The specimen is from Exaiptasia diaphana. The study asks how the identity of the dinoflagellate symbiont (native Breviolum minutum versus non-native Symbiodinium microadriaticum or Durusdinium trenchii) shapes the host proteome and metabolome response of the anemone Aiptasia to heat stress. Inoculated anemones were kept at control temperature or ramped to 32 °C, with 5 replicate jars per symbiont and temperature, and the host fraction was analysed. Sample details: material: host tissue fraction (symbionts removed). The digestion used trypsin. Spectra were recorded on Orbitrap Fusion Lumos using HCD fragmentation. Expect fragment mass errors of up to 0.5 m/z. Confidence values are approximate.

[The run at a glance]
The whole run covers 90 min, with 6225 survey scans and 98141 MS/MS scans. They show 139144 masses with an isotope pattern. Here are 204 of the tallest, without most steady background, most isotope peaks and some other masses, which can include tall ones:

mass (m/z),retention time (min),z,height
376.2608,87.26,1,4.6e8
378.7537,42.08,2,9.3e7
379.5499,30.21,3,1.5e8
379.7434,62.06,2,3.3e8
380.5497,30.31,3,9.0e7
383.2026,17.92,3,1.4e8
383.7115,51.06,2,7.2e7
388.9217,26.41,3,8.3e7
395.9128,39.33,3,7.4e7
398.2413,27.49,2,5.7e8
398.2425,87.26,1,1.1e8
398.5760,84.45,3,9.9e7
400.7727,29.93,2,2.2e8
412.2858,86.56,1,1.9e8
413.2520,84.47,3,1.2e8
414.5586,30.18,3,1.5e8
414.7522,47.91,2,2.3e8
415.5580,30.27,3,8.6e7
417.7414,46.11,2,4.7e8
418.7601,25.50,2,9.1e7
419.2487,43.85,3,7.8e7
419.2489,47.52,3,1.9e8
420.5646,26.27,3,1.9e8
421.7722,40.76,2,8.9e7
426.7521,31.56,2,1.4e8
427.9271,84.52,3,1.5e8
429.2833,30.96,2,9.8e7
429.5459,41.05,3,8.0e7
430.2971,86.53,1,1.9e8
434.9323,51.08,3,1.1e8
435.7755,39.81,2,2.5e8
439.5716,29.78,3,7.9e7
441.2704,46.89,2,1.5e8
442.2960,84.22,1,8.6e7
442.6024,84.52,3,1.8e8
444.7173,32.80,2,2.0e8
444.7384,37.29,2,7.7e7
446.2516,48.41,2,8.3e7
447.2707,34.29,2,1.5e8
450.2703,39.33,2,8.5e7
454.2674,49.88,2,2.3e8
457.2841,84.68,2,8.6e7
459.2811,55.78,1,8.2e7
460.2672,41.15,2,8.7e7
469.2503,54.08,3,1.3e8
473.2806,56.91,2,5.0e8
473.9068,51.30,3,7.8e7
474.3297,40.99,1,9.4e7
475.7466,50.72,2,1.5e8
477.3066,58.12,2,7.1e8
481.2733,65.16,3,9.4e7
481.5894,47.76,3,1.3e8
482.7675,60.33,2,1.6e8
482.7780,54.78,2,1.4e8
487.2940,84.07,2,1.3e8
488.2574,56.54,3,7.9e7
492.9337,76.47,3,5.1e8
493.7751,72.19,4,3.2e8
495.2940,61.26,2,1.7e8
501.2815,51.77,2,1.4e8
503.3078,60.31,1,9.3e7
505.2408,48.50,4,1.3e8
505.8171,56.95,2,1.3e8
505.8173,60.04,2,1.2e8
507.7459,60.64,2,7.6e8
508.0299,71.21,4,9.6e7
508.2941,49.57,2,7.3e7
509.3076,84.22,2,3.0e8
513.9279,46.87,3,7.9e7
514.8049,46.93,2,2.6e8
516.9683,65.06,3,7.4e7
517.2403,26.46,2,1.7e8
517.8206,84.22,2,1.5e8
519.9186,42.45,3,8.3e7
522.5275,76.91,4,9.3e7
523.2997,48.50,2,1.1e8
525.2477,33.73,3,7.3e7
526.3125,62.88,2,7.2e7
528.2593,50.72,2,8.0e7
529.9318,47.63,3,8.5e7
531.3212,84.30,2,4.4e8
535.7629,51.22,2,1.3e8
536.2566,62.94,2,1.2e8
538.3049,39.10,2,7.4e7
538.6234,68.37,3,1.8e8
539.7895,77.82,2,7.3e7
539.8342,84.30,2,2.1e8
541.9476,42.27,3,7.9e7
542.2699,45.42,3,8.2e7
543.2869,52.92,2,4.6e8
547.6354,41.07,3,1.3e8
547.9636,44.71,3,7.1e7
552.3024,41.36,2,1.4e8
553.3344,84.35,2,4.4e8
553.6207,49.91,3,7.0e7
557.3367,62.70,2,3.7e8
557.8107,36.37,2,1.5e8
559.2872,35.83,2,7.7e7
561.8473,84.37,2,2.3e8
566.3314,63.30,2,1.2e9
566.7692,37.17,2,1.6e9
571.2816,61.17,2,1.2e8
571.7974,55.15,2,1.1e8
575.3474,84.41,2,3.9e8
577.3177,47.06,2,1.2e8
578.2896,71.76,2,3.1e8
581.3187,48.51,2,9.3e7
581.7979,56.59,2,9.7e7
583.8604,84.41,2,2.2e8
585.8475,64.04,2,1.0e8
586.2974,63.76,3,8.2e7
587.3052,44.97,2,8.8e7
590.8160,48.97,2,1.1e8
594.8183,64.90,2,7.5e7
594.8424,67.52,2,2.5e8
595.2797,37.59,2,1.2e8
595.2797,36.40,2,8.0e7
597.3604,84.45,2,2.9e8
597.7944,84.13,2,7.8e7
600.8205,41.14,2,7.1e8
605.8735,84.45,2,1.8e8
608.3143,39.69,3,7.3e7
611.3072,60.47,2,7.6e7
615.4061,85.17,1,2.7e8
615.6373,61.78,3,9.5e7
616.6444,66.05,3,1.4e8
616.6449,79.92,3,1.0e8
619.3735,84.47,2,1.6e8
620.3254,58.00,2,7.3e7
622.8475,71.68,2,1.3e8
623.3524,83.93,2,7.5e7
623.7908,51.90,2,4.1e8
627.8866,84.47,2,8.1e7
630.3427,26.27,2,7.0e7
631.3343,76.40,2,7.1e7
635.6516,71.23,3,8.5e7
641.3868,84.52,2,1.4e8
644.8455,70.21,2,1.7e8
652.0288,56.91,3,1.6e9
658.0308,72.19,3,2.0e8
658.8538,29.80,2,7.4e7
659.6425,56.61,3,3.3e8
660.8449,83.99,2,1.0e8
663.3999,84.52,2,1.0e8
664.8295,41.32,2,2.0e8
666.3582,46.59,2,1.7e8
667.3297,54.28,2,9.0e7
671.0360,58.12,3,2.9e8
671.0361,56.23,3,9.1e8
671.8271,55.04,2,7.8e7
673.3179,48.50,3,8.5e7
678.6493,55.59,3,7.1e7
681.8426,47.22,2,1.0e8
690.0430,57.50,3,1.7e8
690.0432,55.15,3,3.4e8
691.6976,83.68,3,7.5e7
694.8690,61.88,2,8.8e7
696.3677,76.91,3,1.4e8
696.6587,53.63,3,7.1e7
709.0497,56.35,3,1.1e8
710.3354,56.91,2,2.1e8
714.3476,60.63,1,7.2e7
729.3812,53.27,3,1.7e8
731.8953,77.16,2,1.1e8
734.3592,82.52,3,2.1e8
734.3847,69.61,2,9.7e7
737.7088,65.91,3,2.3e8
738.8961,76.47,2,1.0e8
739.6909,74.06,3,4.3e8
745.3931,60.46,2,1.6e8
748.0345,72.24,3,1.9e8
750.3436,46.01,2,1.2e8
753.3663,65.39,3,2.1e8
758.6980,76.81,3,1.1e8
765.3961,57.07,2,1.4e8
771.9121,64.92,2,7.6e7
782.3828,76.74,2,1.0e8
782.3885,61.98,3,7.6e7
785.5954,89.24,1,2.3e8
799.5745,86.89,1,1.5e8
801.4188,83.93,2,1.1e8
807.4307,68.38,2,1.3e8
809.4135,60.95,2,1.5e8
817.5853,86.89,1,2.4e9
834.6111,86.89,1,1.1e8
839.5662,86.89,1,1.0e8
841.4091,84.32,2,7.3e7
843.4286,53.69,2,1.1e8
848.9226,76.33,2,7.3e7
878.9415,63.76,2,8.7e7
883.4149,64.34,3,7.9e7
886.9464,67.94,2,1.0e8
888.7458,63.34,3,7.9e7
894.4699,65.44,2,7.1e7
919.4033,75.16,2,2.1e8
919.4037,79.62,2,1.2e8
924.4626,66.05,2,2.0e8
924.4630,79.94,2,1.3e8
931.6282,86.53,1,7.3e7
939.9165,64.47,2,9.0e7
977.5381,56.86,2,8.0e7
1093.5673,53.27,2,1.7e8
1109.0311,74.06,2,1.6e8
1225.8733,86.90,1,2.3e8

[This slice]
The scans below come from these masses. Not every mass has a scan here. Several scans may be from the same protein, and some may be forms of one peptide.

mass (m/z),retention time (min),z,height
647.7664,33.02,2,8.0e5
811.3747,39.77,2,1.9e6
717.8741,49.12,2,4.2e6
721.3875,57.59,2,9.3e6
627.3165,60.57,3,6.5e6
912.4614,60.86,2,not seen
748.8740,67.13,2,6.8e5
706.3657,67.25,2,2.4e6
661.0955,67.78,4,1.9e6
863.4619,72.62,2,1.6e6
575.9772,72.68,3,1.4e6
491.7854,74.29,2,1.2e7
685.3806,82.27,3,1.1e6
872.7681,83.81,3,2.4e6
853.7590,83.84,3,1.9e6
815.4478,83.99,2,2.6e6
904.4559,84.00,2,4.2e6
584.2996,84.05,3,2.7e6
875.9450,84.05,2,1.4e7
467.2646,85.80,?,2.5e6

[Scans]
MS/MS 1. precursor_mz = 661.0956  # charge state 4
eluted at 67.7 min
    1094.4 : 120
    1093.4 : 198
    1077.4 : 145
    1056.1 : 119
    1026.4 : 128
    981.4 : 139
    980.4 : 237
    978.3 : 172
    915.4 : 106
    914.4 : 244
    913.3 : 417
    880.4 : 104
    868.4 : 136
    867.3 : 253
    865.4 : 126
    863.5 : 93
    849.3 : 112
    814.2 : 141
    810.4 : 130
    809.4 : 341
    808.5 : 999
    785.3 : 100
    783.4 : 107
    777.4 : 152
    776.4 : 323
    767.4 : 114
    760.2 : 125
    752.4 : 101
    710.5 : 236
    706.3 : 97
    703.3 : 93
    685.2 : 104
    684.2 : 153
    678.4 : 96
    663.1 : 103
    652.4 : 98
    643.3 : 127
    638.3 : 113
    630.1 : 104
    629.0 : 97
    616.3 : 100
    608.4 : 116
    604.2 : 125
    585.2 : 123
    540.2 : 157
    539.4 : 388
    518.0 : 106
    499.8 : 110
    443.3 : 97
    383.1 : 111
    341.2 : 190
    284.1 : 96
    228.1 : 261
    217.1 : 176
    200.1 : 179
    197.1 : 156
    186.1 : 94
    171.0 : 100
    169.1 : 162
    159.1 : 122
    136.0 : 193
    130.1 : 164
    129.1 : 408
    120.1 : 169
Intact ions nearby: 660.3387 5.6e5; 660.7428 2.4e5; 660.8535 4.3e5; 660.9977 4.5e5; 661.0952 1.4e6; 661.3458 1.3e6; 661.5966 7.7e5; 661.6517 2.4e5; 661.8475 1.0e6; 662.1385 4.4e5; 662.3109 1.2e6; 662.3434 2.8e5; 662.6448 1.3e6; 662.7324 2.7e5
Annotated peaks: {"y1-H2O": 129.1, "immonium W": 159.1, "b2": 217.1, "y14+++ or y9++": 539.4, "y14++": 808.5, "b7": 814.2, "y7": 849.3, "b8": 913.3, "y8": 978.3, "b9": 1026.4, "y18++": 1056.1, "y9": 1077.4}
Putative peptide: TDEGKPWVLPVVDKVELQM[+15.9949]AQDK
Conf.: 99%
Source protein: Aspartate aminotransferase (A0A913YJN4)

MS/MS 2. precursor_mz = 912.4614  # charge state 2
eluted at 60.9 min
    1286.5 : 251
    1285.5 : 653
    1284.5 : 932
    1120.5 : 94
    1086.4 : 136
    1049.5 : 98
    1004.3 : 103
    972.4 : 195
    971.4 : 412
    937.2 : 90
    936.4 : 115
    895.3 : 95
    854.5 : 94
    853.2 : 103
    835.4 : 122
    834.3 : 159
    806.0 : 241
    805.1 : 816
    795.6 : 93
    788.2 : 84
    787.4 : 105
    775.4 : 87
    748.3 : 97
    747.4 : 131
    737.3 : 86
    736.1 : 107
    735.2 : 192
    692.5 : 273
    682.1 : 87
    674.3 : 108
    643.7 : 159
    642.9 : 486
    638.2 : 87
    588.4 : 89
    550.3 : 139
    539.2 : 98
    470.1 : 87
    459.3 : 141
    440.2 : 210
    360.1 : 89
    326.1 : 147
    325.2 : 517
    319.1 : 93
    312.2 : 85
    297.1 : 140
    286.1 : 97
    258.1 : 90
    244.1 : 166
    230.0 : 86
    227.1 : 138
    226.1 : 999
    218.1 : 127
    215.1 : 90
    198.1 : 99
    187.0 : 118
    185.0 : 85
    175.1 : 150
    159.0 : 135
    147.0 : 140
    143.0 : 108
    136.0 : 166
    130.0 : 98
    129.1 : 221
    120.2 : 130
Annotated peaks: {"immonium F": 120.2, "y1": 175.1, "a2": 187.0, "b2": 215.1, "b3": 312.2, "y3": 360.1, "b4": 440.2, "y4": 459.3, "b5": 539.2, "y5": 588.4, "y11++": 642.9, "y12++": 692.5, "y6": 735.2, "y6 M+1": 736.1, "y14++": 805.1, "y7": 834.3, "y15++": 854.5, "y8": 971.4, "y9": 1086.4, "y11": 1284.5, "y11 M+1": 1285.5}
Putative peptide: DVPQVPTDHVFEVNAR as its M+1 isotope
Conf.: 99%
Source protein: Aspartate aminotransferase (A0A913YJN4)

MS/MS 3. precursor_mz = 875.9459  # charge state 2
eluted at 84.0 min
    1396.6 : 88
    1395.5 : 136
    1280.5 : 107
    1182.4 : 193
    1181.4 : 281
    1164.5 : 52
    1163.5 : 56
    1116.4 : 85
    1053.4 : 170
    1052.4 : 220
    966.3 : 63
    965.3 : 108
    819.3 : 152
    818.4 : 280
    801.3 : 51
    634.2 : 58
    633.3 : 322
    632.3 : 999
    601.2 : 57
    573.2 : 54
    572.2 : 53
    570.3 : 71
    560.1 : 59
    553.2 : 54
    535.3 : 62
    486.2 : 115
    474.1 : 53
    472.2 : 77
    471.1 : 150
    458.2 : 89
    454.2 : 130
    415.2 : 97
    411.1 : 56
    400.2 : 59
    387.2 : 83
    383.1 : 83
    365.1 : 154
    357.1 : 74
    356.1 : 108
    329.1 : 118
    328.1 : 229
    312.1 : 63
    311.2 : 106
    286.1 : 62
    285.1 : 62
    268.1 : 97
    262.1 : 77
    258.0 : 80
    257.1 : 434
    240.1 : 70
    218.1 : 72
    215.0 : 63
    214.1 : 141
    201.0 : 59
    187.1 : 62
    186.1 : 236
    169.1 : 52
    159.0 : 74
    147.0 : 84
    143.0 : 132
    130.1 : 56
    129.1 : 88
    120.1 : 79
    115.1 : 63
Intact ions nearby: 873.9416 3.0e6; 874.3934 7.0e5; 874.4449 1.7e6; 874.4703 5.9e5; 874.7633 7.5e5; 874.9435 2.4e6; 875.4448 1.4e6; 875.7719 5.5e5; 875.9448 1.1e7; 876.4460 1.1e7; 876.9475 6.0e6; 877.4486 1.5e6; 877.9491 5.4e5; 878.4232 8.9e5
Annotated peaks: {"a2": 115.1, "immonium F": 120.1, "y1-H2O": 129.1, "b2": 143.0, "y1": 147.0, "immonium W": 159.0, "y2-NH3": 201.0, "y2": 218.1, "b3-NH3": 240.1, "b3": 257.1, "a4": 328.1, "b4": 356.1, "y3": 365.1, "b5-NH3": 454.2, "b5": 471.1, "y5": 535.3, "b6-NH3": 553.2, "b6": 570.3, "y6": 632.3, "y6 M+1": 633.3, "y7-NH3": 801.3, "y7": 818.4, "y7 M+1": 819.3, "y8": 965.3, "y8 M+1": 966.3, "y9": 1052.4, "y9 M+1": 1053.4, "y10-H2O": 1163.5, "y10": 1181.4, "y10 M+1": 1182.4, "y11": 1280.5, "y12": 1395.5, "y12 M+1": 1396.6}
Putative peptide: AANVDVESFWPGLFAK
Conf.: 99%
Source protein: Large ribosomal subunit protein P1 (A0A913Y023)

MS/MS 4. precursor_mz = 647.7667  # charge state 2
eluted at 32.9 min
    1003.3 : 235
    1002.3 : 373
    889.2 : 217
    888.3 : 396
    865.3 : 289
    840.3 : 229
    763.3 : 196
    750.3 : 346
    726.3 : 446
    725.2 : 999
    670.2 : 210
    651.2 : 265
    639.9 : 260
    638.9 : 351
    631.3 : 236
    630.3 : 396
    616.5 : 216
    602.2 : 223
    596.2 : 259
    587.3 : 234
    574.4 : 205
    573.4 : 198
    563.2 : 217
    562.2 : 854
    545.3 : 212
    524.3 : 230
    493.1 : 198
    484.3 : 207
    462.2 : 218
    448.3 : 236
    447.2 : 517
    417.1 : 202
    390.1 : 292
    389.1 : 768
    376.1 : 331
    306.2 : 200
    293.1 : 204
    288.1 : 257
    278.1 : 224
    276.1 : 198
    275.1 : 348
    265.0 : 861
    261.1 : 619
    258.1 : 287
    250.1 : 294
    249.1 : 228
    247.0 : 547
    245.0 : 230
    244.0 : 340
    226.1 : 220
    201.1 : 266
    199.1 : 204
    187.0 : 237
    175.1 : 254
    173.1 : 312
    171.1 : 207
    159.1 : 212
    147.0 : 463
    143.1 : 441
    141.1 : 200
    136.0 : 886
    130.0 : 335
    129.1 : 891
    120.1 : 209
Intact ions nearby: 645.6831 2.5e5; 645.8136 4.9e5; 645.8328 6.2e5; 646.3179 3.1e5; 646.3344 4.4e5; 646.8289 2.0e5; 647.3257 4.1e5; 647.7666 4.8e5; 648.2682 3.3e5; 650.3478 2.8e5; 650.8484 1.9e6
Annotated peaks: {"y1-H2O": 129.1, "immonium Y": 136.0, "y1": 147.0, "y2": 261.1, "a2": 265.0, "b2-H2O": 275.1, "b2": 293.1, "y3": 376.1, "b3-H2O": 389.1, "y4": 447.2, "y5": 562.2, "y5 M+1": 563.2, "p-H2O++": 638.9, "y6": 725.2, "y6 M+1": 726.3, "y7": 888.3, "y7 M+1": 889.2, "y8": 1002.3, "y8 M+1": 1003.3}
Putative peptide: EYNYYDADNK
Conf.: 99%
Source protein: Aspartate aminotransferase (A0A913YJN4)

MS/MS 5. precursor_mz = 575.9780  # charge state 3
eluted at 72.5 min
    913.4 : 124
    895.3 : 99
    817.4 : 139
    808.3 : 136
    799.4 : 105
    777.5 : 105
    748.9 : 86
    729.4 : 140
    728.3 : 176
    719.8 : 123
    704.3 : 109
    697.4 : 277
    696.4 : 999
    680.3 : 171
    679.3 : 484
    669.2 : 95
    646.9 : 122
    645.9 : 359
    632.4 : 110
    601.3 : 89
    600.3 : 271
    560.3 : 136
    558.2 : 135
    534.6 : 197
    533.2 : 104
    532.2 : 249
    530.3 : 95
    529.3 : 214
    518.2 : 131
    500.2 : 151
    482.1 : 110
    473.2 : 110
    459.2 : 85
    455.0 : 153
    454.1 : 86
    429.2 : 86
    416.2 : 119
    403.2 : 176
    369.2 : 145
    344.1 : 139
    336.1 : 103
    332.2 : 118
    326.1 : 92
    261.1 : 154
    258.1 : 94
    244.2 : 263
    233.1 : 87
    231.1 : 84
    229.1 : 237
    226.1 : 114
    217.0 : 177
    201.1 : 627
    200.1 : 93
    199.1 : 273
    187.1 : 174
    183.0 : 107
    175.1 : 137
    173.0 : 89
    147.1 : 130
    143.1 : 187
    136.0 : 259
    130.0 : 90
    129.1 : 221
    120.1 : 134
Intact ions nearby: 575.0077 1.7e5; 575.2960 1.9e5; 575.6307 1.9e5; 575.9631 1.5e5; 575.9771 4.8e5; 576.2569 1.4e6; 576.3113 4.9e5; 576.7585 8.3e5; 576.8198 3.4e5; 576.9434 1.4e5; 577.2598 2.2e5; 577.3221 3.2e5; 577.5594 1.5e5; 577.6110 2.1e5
Annotated peaks: {"y1": 175.1, "b2-H2O": 183.0, "b2": 201.1, "y3": 416.2, "b5": 500.2, "y4": 529.3, "y4 M+1": 530.3, "y5": 600.3, "y5 M+1": 601.3, "b14++": 719.8, "y6 or y13++": 728.3, "y7 or y15++": 799.4}
Putative peptide: EAADIIAENAQALQLR
Conf.: 99%
Source protein: Band 7 domain-containing protein (A0A913Y550)

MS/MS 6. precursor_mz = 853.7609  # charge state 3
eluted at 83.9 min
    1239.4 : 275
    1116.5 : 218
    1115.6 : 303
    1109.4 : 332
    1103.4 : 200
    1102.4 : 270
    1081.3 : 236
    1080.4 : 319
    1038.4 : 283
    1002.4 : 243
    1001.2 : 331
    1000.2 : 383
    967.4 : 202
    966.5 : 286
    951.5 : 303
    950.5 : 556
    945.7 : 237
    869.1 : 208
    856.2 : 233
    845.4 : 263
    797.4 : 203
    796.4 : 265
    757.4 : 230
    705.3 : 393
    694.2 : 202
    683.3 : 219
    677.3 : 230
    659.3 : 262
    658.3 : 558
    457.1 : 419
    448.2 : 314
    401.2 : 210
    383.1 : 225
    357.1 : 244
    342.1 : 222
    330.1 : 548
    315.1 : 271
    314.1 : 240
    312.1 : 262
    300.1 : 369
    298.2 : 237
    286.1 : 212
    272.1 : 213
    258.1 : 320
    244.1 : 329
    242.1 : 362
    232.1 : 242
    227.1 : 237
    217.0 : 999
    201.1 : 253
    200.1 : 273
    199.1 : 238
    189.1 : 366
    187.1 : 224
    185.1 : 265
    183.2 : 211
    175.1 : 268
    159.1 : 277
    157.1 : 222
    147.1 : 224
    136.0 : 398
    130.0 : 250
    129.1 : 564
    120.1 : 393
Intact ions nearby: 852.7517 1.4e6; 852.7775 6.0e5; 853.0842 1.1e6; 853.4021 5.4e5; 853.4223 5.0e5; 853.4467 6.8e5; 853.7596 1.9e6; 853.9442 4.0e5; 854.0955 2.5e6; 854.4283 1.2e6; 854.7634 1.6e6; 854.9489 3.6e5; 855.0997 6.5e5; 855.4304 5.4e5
Annotated peaks: {"y1-H2O": 129.1, "immonium Y": 136.0, "y1": 147.1, "a2": 189.1, "b2-H2O": 199.1, "b2": 217.0, "y2-H2O": 258.1, "b3-H2O": 312.1, "b3": 330.1, "b4-H2O": 383.1, "b4": 401.2, "y4": 448.2, "y6": 658.3, "y6 M+1": 659.3, "y12++": 677.3, "y7": 757.4, "y16++": 869.1, "y17++": 950.5, "y18++ or b18++": 1000.2, "y19++": 1080.4, "y10": 1102.4, "y10 M+1": 1103.4, "y20++": 1115.6, "y11": 1239.4}
Putative peptide: SELAC[+57.0215]VYSALILHDDDVPITAEK
Conf.: 99%
Source protein: Large ribosomal subunit protein P1 (A0A913Y023)

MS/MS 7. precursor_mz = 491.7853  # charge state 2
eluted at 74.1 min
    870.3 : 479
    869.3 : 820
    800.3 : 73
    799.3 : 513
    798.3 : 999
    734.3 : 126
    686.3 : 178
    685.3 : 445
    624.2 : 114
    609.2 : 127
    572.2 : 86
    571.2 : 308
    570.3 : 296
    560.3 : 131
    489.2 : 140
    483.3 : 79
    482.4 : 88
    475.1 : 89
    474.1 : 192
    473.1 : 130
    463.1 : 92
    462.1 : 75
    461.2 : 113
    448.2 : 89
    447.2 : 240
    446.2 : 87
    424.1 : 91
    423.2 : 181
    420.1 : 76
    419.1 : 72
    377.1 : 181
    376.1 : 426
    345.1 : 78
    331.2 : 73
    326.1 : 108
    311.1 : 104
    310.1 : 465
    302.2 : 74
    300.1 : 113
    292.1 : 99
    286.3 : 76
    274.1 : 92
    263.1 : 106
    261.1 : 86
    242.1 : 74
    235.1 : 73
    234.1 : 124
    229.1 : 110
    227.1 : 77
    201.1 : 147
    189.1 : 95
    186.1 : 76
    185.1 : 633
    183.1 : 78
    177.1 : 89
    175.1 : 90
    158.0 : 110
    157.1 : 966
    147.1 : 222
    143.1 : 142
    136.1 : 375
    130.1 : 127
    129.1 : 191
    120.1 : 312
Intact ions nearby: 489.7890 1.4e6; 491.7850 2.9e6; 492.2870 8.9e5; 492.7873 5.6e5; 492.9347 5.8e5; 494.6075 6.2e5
Annotated peaks: {"immonium F": 120.1, "y1-H2O": 129.1, "immonium Y": 136.1, "y1": 147.1, "a2": 157.1, "b2": 185.1, "y2-H2O": 292.1, "y2": 310.1, "y3": 423.2, "b5": 560.3, "y4": 570.3, "y5": 685.3, "y5 M+1": 686.3, "y6": 798.3, "y6 M+1": 799.3, "y7": 869.3, "y7 M+1": 870.3}
Putative peptide: LALDFLYK
Conf.: 99%
Source protein: Aspartate aminotransferase (A0A913YJN4)

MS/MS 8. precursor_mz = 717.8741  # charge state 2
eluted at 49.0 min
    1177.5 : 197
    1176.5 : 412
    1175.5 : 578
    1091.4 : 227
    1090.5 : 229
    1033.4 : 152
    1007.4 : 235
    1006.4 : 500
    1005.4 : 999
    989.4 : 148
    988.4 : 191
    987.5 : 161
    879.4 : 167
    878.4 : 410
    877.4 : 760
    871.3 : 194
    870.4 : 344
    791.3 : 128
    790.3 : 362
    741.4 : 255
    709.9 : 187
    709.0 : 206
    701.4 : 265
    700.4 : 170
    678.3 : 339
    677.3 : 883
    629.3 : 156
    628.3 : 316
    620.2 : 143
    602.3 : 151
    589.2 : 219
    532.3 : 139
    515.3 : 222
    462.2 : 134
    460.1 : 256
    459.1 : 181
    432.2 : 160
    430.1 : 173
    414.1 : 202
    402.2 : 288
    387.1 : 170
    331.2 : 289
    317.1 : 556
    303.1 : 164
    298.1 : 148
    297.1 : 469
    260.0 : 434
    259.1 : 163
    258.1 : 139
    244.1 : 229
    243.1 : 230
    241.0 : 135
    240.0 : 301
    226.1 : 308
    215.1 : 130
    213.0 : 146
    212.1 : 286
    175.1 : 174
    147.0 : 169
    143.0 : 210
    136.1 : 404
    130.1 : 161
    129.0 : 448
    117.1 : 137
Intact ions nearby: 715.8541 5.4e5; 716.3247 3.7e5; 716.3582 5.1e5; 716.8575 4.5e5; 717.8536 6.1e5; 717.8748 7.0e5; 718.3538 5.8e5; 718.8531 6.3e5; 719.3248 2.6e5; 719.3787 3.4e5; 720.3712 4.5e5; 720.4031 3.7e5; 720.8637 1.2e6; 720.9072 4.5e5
Annotated peaks: {"y1": 175.1, "b2": 260.0, "b3": 317.1, "a4": 402.2, "b4": 430.1, "y4": 462.2, "y6-H2O": 602.3, "y6": 620.2, "b6-NH3": 628.3, "b6-NH3 M+1": 629.3, "y7": 677.3, "y7 M+1": 678.3, "p-H2O++": 709.0, "y8": 790.3, "y8 M+1": 791.3, "y9": 877.4, "y9 M+1": 878.4, "y10-H2O": 987.5, "y10-NH3": 988.4, "y10-NH3 M+1": 989.4, "y10": 1005.4, "y10 M+1": 1006.4, "y12": 1175.5, "y12 M+1": 1176.5}
Putative peptide: VC[+57.0215]GIQSIGGTSSLR
Conf.: 99%
Source protein: Aspartate aminotransferase (A0A913YJN4)

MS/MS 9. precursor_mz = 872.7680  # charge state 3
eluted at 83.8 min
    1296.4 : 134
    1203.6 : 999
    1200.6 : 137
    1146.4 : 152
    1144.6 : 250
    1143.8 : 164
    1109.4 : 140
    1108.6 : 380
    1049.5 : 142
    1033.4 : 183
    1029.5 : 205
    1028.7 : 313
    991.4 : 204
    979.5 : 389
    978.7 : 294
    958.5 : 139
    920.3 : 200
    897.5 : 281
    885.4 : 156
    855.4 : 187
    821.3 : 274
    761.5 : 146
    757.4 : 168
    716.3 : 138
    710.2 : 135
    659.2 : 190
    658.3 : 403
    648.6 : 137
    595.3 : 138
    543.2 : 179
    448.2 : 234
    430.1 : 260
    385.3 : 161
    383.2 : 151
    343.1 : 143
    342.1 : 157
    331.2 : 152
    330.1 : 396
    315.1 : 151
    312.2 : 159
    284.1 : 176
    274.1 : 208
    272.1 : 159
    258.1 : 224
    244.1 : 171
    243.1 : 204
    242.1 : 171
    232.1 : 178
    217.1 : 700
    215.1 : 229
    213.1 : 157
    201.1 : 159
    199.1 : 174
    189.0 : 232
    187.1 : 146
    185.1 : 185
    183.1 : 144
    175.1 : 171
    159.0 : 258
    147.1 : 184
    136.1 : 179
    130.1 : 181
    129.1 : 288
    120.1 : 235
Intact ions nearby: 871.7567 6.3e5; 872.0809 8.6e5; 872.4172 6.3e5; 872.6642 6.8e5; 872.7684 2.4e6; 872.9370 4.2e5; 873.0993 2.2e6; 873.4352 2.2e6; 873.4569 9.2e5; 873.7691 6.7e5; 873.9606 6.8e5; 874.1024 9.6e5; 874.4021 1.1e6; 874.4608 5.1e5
Annotated peaks: {"y1-H2O": 129.1, "immonium Y": 136.1, "y1": 147.1, "a2": 189.0, "b2": 217.1, "y2-H2O": 258.1, "b3-H2O": 312.2, "b3": 330.1, "b4-H2O": 383.2, "y4-H2O": 430.1, "y4": 448.2, "b5-H2O or y5-H2O": 543.2, "b11-H2O++": 595.3, "y6": 658.3, "y6 M+1": 659.2, "y7": 757.4, "y8-NH3": 855.4, "y16++": 897.5, "y18++ or b18++": 1028.7, "y19++": 1108.6, "y20++": 1144.6, "y21++": 1200.6, "y11": 1296.4}
Putative peptide: SELAC[+57.0215]VYSALILH[+57.0215]DDDVPITAEK
Conf.: 35%
Other candidates: SELAC[+57.0215]VYSALILHDDD[+57.0215]VPITAEK (prob. 15%); SELAC[+57.0215]VYSALILHDD[+57.0215]DVPITAEK (prob. 15%); SELAC[+57.0215]VYSALILHD[+57.0215]DDVPITAEK (prob. 15%); something unlisted (prob. 20%)
Localization is not certain.
Source protein: Large ribosomal subunit protein P1 (A0A913Y023), if the peptide is right

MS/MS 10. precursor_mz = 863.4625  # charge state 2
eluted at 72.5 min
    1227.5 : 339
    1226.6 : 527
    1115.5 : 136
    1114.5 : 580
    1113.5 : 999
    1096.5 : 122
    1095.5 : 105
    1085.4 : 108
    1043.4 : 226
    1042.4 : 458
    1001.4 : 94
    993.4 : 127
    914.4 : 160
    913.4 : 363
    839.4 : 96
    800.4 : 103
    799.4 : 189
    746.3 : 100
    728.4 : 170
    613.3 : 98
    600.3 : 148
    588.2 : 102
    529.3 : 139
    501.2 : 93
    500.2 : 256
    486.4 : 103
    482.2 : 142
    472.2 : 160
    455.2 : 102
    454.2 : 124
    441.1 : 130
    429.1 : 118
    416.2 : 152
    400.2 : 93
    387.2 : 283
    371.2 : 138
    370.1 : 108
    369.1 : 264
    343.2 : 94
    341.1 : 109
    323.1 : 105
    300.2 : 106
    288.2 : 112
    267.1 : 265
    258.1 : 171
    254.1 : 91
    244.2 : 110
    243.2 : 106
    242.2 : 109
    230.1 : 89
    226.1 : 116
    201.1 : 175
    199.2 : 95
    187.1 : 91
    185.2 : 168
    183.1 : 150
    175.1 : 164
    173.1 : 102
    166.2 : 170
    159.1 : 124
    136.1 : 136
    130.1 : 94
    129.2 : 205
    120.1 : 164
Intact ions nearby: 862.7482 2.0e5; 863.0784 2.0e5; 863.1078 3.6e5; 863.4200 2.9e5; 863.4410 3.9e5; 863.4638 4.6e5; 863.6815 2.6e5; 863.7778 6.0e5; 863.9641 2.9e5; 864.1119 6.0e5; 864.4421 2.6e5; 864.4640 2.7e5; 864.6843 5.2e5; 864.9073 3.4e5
The same neutral mass as scan 5, at another charge and at about the same time. Shared peaks include scan 5's b5, y1, y3, y4 and y5.
Annotated peaks: {"y1": 175.1, "b3-H2O": 254.1, "y2": 288.2, "b4-H2O": 369.1, "b4": 387.2, "y3": 416.2, "a5": 472.2, "b5-H2O": 482.2, "b5": 500.2, "b5 M+1": 501.2, "y4": 529.3, "y5": 600.3, "b6": 613.3, "y6": 728.4, "y7": 799.4, "y7 M+1": 800.4, "y8": 913.4, "y8 M+1": 914.4, "y9": 1042.4, "y9 M+1": 1043.4, "y10-H2O": 1095.5, "y10-NH3": 1096.5, "y10": 1113.5, "y10 M+1": 1114.5, "y11": 1226.6, "y11 M+1": 1227.5}
Putative peptide: EAADIIAENAQALQLR
Conf.: 99%
Source protein: Band 7 domain-containing protein (A0A913Y550)

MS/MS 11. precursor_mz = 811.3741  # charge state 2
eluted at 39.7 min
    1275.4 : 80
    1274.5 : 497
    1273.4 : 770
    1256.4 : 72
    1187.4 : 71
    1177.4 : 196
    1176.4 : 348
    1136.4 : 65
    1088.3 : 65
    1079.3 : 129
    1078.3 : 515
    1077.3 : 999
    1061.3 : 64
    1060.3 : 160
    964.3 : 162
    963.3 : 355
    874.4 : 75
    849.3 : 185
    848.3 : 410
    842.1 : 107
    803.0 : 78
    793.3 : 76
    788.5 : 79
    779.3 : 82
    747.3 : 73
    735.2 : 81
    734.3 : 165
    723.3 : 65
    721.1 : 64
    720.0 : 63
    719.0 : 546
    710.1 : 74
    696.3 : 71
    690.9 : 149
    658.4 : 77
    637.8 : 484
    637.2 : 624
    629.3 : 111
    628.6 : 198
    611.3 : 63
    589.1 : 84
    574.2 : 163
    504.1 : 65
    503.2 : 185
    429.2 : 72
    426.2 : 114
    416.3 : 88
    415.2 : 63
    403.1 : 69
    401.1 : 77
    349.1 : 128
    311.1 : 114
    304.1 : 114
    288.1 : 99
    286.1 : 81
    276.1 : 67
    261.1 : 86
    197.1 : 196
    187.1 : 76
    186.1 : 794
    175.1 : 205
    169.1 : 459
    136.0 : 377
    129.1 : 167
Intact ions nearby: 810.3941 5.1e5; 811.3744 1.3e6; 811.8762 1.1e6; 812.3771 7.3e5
Annotated peaks: {"immonium Y": 136.0, "y1": 175.1, "b2": 186.1, "y2": 288.1, "b3": 349.1, "y3": 416.3, "b4-NH3": 429.2, "y4": 503.2, "y4 M+1": 504.1, "y5": 574.2, "y11++": 637.2, "y12++": 719.0, "y6": 734.3, "y6 M+1": 735.2, "y7": 848.3, "y7 M+1": 849.3, "y8": 963.3, "y8 M+1": 964.3, "y9-NH3": 1060.3, "y9-NH3 M+1": 1061.3, "y9": 1077.3, "y9 M+1": 1078.3, "y10": 1176.4, "y10 M+1": 1177.4, "y11-NH3": 1256.4, "y11": 1273.4, "y11 M+1": 1274.5}
Putative peptide: ANYPVNDNC[+57.0215]ASQLR
Conf.: 99%
Source protein: H15 domain-containing protein (A0A913Y9G9)

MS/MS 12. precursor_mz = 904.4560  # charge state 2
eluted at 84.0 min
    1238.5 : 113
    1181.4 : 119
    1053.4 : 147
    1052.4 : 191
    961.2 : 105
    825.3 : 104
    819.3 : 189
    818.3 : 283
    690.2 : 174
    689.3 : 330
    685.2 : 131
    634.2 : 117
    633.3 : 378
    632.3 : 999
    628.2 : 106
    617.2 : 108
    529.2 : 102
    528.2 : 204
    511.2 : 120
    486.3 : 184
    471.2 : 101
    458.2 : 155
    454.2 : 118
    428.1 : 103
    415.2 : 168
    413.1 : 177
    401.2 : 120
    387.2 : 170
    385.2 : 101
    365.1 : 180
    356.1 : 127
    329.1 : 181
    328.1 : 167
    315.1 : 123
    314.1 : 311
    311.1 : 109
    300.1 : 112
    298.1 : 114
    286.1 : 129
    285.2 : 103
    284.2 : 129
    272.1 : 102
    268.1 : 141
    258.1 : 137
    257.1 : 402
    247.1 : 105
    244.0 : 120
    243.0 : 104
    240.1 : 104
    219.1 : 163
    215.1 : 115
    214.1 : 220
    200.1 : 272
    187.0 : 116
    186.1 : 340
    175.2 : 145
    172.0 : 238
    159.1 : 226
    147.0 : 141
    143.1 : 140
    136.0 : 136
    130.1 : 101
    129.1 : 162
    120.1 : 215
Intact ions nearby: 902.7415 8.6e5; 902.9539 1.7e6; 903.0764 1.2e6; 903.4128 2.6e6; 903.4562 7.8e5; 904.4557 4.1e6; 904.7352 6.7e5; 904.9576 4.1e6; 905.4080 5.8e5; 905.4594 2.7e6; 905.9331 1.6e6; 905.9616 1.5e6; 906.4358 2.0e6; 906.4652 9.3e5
Annotated peaks: {"immonium F": 120.1, "y1-H2O": 129.1, "b2": 143.1, "y1": 147.0, "immonium W": 159.1, "y2-H2O": 200.1, "b3": 257.1, "a4": 328.1, "b4": 356.1, "y3": 365.1, "b5-NH3": 511.2, "b5": 528.2, "y6": 632.3, "y6 M+1": 633.3, "y7": 818.3, "y7 M+1": 819.3, "b8-H2O": 825.3, "y9": 1052.4, "y9 M+1": 1053.4, "y10": 1181.4}
Putative peptide: AANVD[+57.0215]VESFWPGLFAK
Conf.: 35%
Other candidates: AANVDVE[+57.0215]SFWPGLFAK (prob. 30%); [+57.0215]-AANVDVESFWPGLFAK (prob. 15%); something unlisted (prob. 20%)
Localization is not certain.
Source protein: Large ribosomal subunit protein P1 (A0A913Y023), if the peptide is right

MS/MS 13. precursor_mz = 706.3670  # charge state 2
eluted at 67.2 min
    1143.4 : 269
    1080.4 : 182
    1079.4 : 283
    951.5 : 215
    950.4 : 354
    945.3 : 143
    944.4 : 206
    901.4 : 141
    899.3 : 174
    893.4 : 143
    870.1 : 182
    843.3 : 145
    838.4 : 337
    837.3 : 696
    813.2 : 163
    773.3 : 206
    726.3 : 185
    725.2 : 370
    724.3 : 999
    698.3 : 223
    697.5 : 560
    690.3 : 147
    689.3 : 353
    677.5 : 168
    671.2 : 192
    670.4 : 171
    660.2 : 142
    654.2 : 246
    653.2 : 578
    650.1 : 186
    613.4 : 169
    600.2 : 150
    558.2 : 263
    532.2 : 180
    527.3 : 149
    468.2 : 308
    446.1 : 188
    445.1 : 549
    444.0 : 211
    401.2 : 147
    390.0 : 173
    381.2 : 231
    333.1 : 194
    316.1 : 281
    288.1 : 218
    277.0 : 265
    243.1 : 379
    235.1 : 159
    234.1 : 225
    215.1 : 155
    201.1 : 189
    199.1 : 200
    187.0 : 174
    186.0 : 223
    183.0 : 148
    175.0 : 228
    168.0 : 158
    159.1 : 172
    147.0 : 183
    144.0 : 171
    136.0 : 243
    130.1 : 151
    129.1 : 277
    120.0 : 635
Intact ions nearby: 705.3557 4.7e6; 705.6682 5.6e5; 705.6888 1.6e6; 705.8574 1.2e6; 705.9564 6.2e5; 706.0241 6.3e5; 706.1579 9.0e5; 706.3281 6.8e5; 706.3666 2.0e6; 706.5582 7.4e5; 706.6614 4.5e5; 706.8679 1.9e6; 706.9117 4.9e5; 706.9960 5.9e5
Annotated peaks: {"immonium F": 120.0, "y1-H2O": 129.1, "y1": 147.0, "b2-H2O": 168.0, "b2": 186.0, "y2": 234.1, "b3-NH3": 316.1, "b3": 333.1, "y3": 381.2, "b4-H2O": 444.0, "b4-NH3": 445.1, "b4-NH3 M+1": 446.1, "y4": 468.2, "b5-NH3": 558.2, "y6": 653.2, "y6 M+1": 654.2, "b6-H2O": 670.4, "b6-NH3": 671.2, "p-H2O++": 697.5, "y7": 724.3, "y7 M+1": 725.2, "y8": 837.3, "y8 M+1": 838.4, "b9": 944.4, "b9 M+1": 945.3, "y9": 950.4, "y9 M+1": 951.5, "y10": 1079.4, "y10 M+1": 1080.4}
Putative peptide: QGFELLAGQSFSK
Conf.: 99%
Source protein: Aspartate aminotransferase (A0A913YJN4)

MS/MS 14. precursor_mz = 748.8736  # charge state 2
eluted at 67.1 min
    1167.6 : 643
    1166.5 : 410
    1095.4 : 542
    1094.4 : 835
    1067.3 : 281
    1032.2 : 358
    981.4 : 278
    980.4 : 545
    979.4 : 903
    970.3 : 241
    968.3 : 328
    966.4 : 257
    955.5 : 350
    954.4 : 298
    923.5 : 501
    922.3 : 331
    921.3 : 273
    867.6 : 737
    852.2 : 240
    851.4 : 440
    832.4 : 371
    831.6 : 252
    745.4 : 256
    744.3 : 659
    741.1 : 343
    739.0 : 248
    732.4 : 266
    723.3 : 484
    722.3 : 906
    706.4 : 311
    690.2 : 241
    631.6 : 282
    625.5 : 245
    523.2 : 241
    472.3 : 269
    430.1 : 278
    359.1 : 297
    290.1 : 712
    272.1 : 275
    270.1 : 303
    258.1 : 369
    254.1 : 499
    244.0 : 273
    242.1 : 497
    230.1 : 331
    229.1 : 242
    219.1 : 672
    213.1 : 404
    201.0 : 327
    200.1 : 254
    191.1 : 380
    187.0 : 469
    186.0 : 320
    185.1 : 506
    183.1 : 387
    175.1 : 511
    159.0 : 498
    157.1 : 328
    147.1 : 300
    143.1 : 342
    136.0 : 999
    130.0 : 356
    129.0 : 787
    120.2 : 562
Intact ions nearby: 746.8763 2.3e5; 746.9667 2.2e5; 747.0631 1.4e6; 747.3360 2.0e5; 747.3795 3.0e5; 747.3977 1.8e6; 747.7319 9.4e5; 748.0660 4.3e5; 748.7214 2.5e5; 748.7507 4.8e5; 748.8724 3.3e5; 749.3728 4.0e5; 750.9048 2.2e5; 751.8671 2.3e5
Annotated peaks: {"immonium F": 120.2, "immonium Y": 136.0, "y1-H2O": 157.1, "y1": 175.1, "a2": 191.1, "b2-H2O": 201.0, "b2": 219.1, "b3-H2O": 272.1, "b3": 290.1, "y5": 625.5, "y6": 722.3, "y6 M+1": 723.3, "y7": 851.4, "y7 M+1": 852.2, "y8": 922.3, "y9": 979.4, "y9 M+1": 980.4, "y10": 1094.4, "y10 M+1": 1095.4}
Putative peptide: AFALDGAEPSSYLR
Conf.: 99%
Source protein: Uncharacterized protein (A0A913Y8E7)

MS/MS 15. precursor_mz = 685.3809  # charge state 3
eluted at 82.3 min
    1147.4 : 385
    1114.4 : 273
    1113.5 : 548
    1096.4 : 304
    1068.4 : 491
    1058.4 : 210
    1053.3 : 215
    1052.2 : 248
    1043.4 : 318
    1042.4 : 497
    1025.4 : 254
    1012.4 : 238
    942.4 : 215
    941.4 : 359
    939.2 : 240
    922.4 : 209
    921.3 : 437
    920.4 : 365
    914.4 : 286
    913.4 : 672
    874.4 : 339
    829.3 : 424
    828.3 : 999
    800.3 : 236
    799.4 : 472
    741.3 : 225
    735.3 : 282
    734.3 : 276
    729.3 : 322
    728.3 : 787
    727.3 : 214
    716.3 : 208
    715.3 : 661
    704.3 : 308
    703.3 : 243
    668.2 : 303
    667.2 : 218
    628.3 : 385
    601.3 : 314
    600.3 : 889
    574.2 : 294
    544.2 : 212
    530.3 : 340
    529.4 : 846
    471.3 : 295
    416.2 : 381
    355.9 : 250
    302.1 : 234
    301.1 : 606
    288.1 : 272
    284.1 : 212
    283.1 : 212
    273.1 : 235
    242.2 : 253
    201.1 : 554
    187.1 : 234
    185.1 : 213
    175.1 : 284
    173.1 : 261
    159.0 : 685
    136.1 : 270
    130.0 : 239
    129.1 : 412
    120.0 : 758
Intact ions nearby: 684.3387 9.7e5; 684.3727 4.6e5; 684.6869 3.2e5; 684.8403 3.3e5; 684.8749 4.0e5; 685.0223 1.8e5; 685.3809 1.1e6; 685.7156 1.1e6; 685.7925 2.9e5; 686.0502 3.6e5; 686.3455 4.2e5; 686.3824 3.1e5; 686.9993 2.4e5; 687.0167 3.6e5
Against scan 5, this peptide measures about 328.21 Da heavier. Shared peaks include scan 5's y1, y3 and y4. Shifted by that mass: that scan's b5 to 828.3 (b8 here).
Annotated peaks: {"a2": 173.1, "y1": 175.1, "b2": 201.1, "y2": 288.1, "a3": 301.1, "y3": 416.2, "b9++": 471.3, "y4": 529.4, "y4 M+1": 530.3, "y5 or b6": 600.3, "b12++": 628.3, "b7": 715.3, "b7 M+1": 716.3, "y6": 728.3, "y6 M+1": 729.3, "y7": 799.4, "y7 M+1": 800.3, "b8": 828.3, "b8 M+1": 829.3, "y8": 913.4, "y8 M+1": 914.4, "b9": 941.4, "b9 M+1": 942.4, "b10": 1012.4, "y9": 1042.4, "y9 M+1": 1043.4, "y10": 1113.5, "y10 M+1": 1114.4}
Putative peptide: SLKEAADIIAENAQALQLR
Conf.: 99%
Source protein: Band 7 domain-containing protein (A0A913Y550)

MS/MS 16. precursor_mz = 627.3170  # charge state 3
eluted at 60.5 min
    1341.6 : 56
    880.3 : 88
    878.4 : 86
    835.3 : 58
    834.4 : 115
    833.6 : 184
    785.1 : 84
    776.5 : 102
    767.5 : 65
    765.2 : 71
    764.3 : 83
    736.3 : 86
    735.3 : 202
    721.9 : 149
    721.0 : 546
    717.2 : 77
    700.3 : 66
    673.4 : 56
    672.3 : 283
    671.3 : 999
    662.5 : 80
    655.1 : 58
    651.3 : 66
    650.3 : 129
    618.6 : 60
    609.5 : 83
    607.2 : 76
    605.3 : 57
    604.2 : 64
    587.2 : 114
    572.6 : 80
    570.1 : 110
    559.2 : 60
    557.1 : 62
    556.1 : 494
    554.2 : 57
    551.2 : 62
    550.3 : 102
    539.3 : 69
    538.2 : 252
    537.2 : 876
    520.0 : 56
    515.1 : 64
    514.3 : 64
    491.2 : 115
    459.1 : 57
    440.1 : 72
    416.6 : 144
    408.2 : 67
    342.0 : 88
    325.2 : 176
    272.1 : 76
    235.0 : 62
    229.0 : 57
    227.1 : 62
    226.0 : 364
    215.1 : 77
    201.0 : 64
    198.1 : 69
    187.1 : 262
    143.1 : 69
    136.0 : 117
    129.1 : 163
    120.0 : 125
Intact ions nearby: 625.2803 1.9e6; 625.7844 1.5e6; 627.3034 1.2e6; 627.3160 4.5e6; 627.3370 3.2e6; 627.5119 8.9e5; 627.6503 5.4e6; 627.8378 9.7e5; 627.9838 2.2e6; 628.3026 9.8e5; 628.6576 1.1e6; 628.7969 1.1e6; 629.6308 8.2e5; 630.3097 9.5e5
Annotated peaks: {"immonium F": 120.0, "a2": 187.1, "b2": 215.1, "y2-NH3": 229.0, "b4": 440.1, "y4": 459.1, "y14+++": 556.1, "y9++": 572.6, "y11-H2O++": 662.5, "y11++": 671.3, "y12++": 721.0, "y6": 735.3, "y6 M+1": 736.3, "y13++": 785.1, "y14++": 833.6, "y11": 1341.6}
Putative peptide: DVPQVPTDH[+57.0215]VFEVNAR
Conf.: 65%
Other candidates: DVPQVPTD[+57.0215]HVFEVNAR (prob. 5%); something unlisted (prob. 30%)
Localization is not certain.
Source protein: Aspartate aminotransferase (A0A913YJN4), if the peptide is right

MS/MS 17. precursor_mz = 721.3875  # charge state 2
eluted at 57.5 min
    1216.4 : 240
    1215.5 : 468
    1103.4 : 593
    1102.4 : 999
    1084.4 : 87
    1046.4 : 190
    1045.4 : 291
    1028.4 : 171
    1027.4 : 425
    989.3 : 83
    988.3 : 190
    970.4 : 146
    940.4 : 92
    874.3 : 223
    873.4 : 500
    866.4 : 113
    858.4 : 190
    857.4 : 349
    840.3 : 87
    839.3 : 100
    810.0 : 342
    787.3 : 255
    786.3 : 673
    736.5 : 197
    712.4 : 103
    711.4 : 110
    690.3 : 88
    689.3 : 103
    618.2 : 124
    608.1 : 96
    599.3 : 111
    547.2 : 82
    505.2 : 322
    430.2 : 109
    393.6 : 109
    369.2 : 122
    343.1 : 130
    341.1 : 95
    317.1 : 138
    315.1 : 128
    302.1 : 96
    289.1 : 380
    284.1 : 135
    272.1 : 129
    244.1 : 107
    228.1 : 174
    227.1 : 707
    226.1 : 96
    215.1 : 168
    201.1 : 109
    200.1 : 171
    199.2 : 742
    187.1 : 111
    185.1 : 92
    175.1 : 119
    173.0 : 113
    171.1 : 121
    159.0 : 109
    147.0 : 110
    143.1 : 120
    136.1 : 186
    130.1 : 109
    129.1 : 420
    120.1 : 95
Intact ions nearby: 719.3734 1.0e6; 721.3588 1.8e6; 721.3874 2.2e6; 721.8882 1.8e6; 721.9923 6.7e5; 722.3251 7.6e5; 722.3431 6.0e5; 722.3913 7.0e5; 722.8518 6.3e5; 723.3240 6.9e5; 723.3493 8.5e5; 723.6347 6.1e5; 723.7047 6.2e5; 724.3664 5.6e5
Annotated peaks: {"y1": 175.1, "a2": 199.2, "b2": 227.1, "y2": 289.1, "a4": 369.2, "y7++": 393.6, "y4": 505.2, "y5": 618.2, "y6": 689.3, "y7": 786.3, "y7 M+1": 787.3, "y8": 873.4, "y8 M+1": 874.3, "y9-H2O": 970.4, "y9": 988.3, "y9 M+1": 989.3, "y10": 1045.4, "y10 M+1": 1046.4, "y11-H2O": 1084.4, "y11": 1102.4, "y11 M+1": 1103.4, "y12": 1215.5, "y12 M+1": 1216.4}
Putative peptide: LLLGGDSPAITDNR
Conf.: 99%
Source protein: Aspartate aminotransferase (A0A913YJN4)

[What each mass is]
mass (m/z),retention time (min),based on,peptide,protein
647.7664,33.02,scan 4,EYNYYDADNK,Aspartate aminotransferase (A0A913YJN4)
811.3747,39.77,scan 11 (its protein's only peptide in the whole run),ANYPVNDNC[+57.0215]ASQLR,H15 domain-containing protein (A0A913Y9G9) (rests on one peptide)
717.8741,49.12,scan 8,VC[+57.0215]GIQSIGGTSSLR,Aspartate aminotransferase (A0A913YJN4)
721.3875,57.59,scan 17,LLLGGDSPAITDNR,Aspartate aminotransferase (A0A913YJN4)
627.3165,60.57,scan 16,DVPQVPTDH[+57.0215]VFEVNAR (uncertain),"Aspartate aminotransferase (A0A913YJN4), if the peptide is right"
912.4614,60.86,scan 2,DVPQVPTDHVFEVNAR as its M+1 isotope,Aspartate aminotransferase (A0A913YJN4)
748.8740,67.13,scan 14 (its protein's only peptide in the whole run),AFALDGAEPSSYLR,Uncharacterized protein (A0A913Y8E7) (rests on one peptide)
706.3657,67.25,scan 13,QGFELLAGQSFSK,Aspartate aminotransferase (A0A913YJN4)
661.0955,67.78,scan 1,TDEGKPWVLPVVDKVELQM[+15.9949]AQDK,Aspartate aminotransferase (A0A913YJN4)
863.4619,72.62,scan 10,EAADIIAENAQALQLR,Band 7 domain-containing protein (A0A913Y550)
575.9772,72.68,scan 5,EAADIIAENAQALQLR,Band 7 domain-containing protein (A0A913Y550)
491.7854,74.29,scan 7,LALDFLYK,Aspartate aminotransferase (A0A913YJN4)
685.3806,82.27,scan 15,SLKEAADIIAENAQALQLR,Band 7 domain-containing protein (A0A913Y550)
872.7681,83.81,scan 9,SELAC[+57.0215]VYSALILH[+57.0215]DDDVPITAEK (only a guess),"Large ribosomal subunit protein P1 (A0A913Y023), if the peptide is right"
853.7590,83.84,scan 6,SELAC[+57.0215]VYSALILHDDDVPITAEK,Large ribosomal subunit protein P1 (A0A913Y023)
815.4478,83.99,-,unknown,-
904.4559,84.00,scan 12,AANVD[+57.0215]VESFWPGLFAK (only a guess),"Large ribosomal subunit protein P1 (A0A913Y023), if the peptide is right"
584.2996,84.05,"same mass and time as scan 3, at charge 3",AANVDVESFWPGLFAK,Large ribosomal subunit protein P1 (A0A913Y023)
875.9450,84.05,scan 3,AANVDVESFWPGLFAK,Large ribosomal subunit protein P1 (A0A913Y023)
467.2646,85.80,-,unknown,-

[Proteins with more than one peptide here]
- Scans 1, 2, 4, 7, 8, 13 and 17: 7 peptides of Aspartate aminotransferase (A0A913YJN4). These scans cover residues 9-24, 43-65, 87-122, 153-162 and 242-254 of its 415 residues. Scan 16 may belong here too.
- Scans 3 and 6: 2 peptides of Large ribosomal subunit protein P1 (A0A913Y023). These scans cover residues 5-27 and 34-49 of its 111 residues. Scans 9 and 12 may belong here too.
- Scans 5, 10 and 15: 2 peptides of Band 7 domain-containing protein (A0A913Y550). These scans cover residues 234-252 of its 296 residues.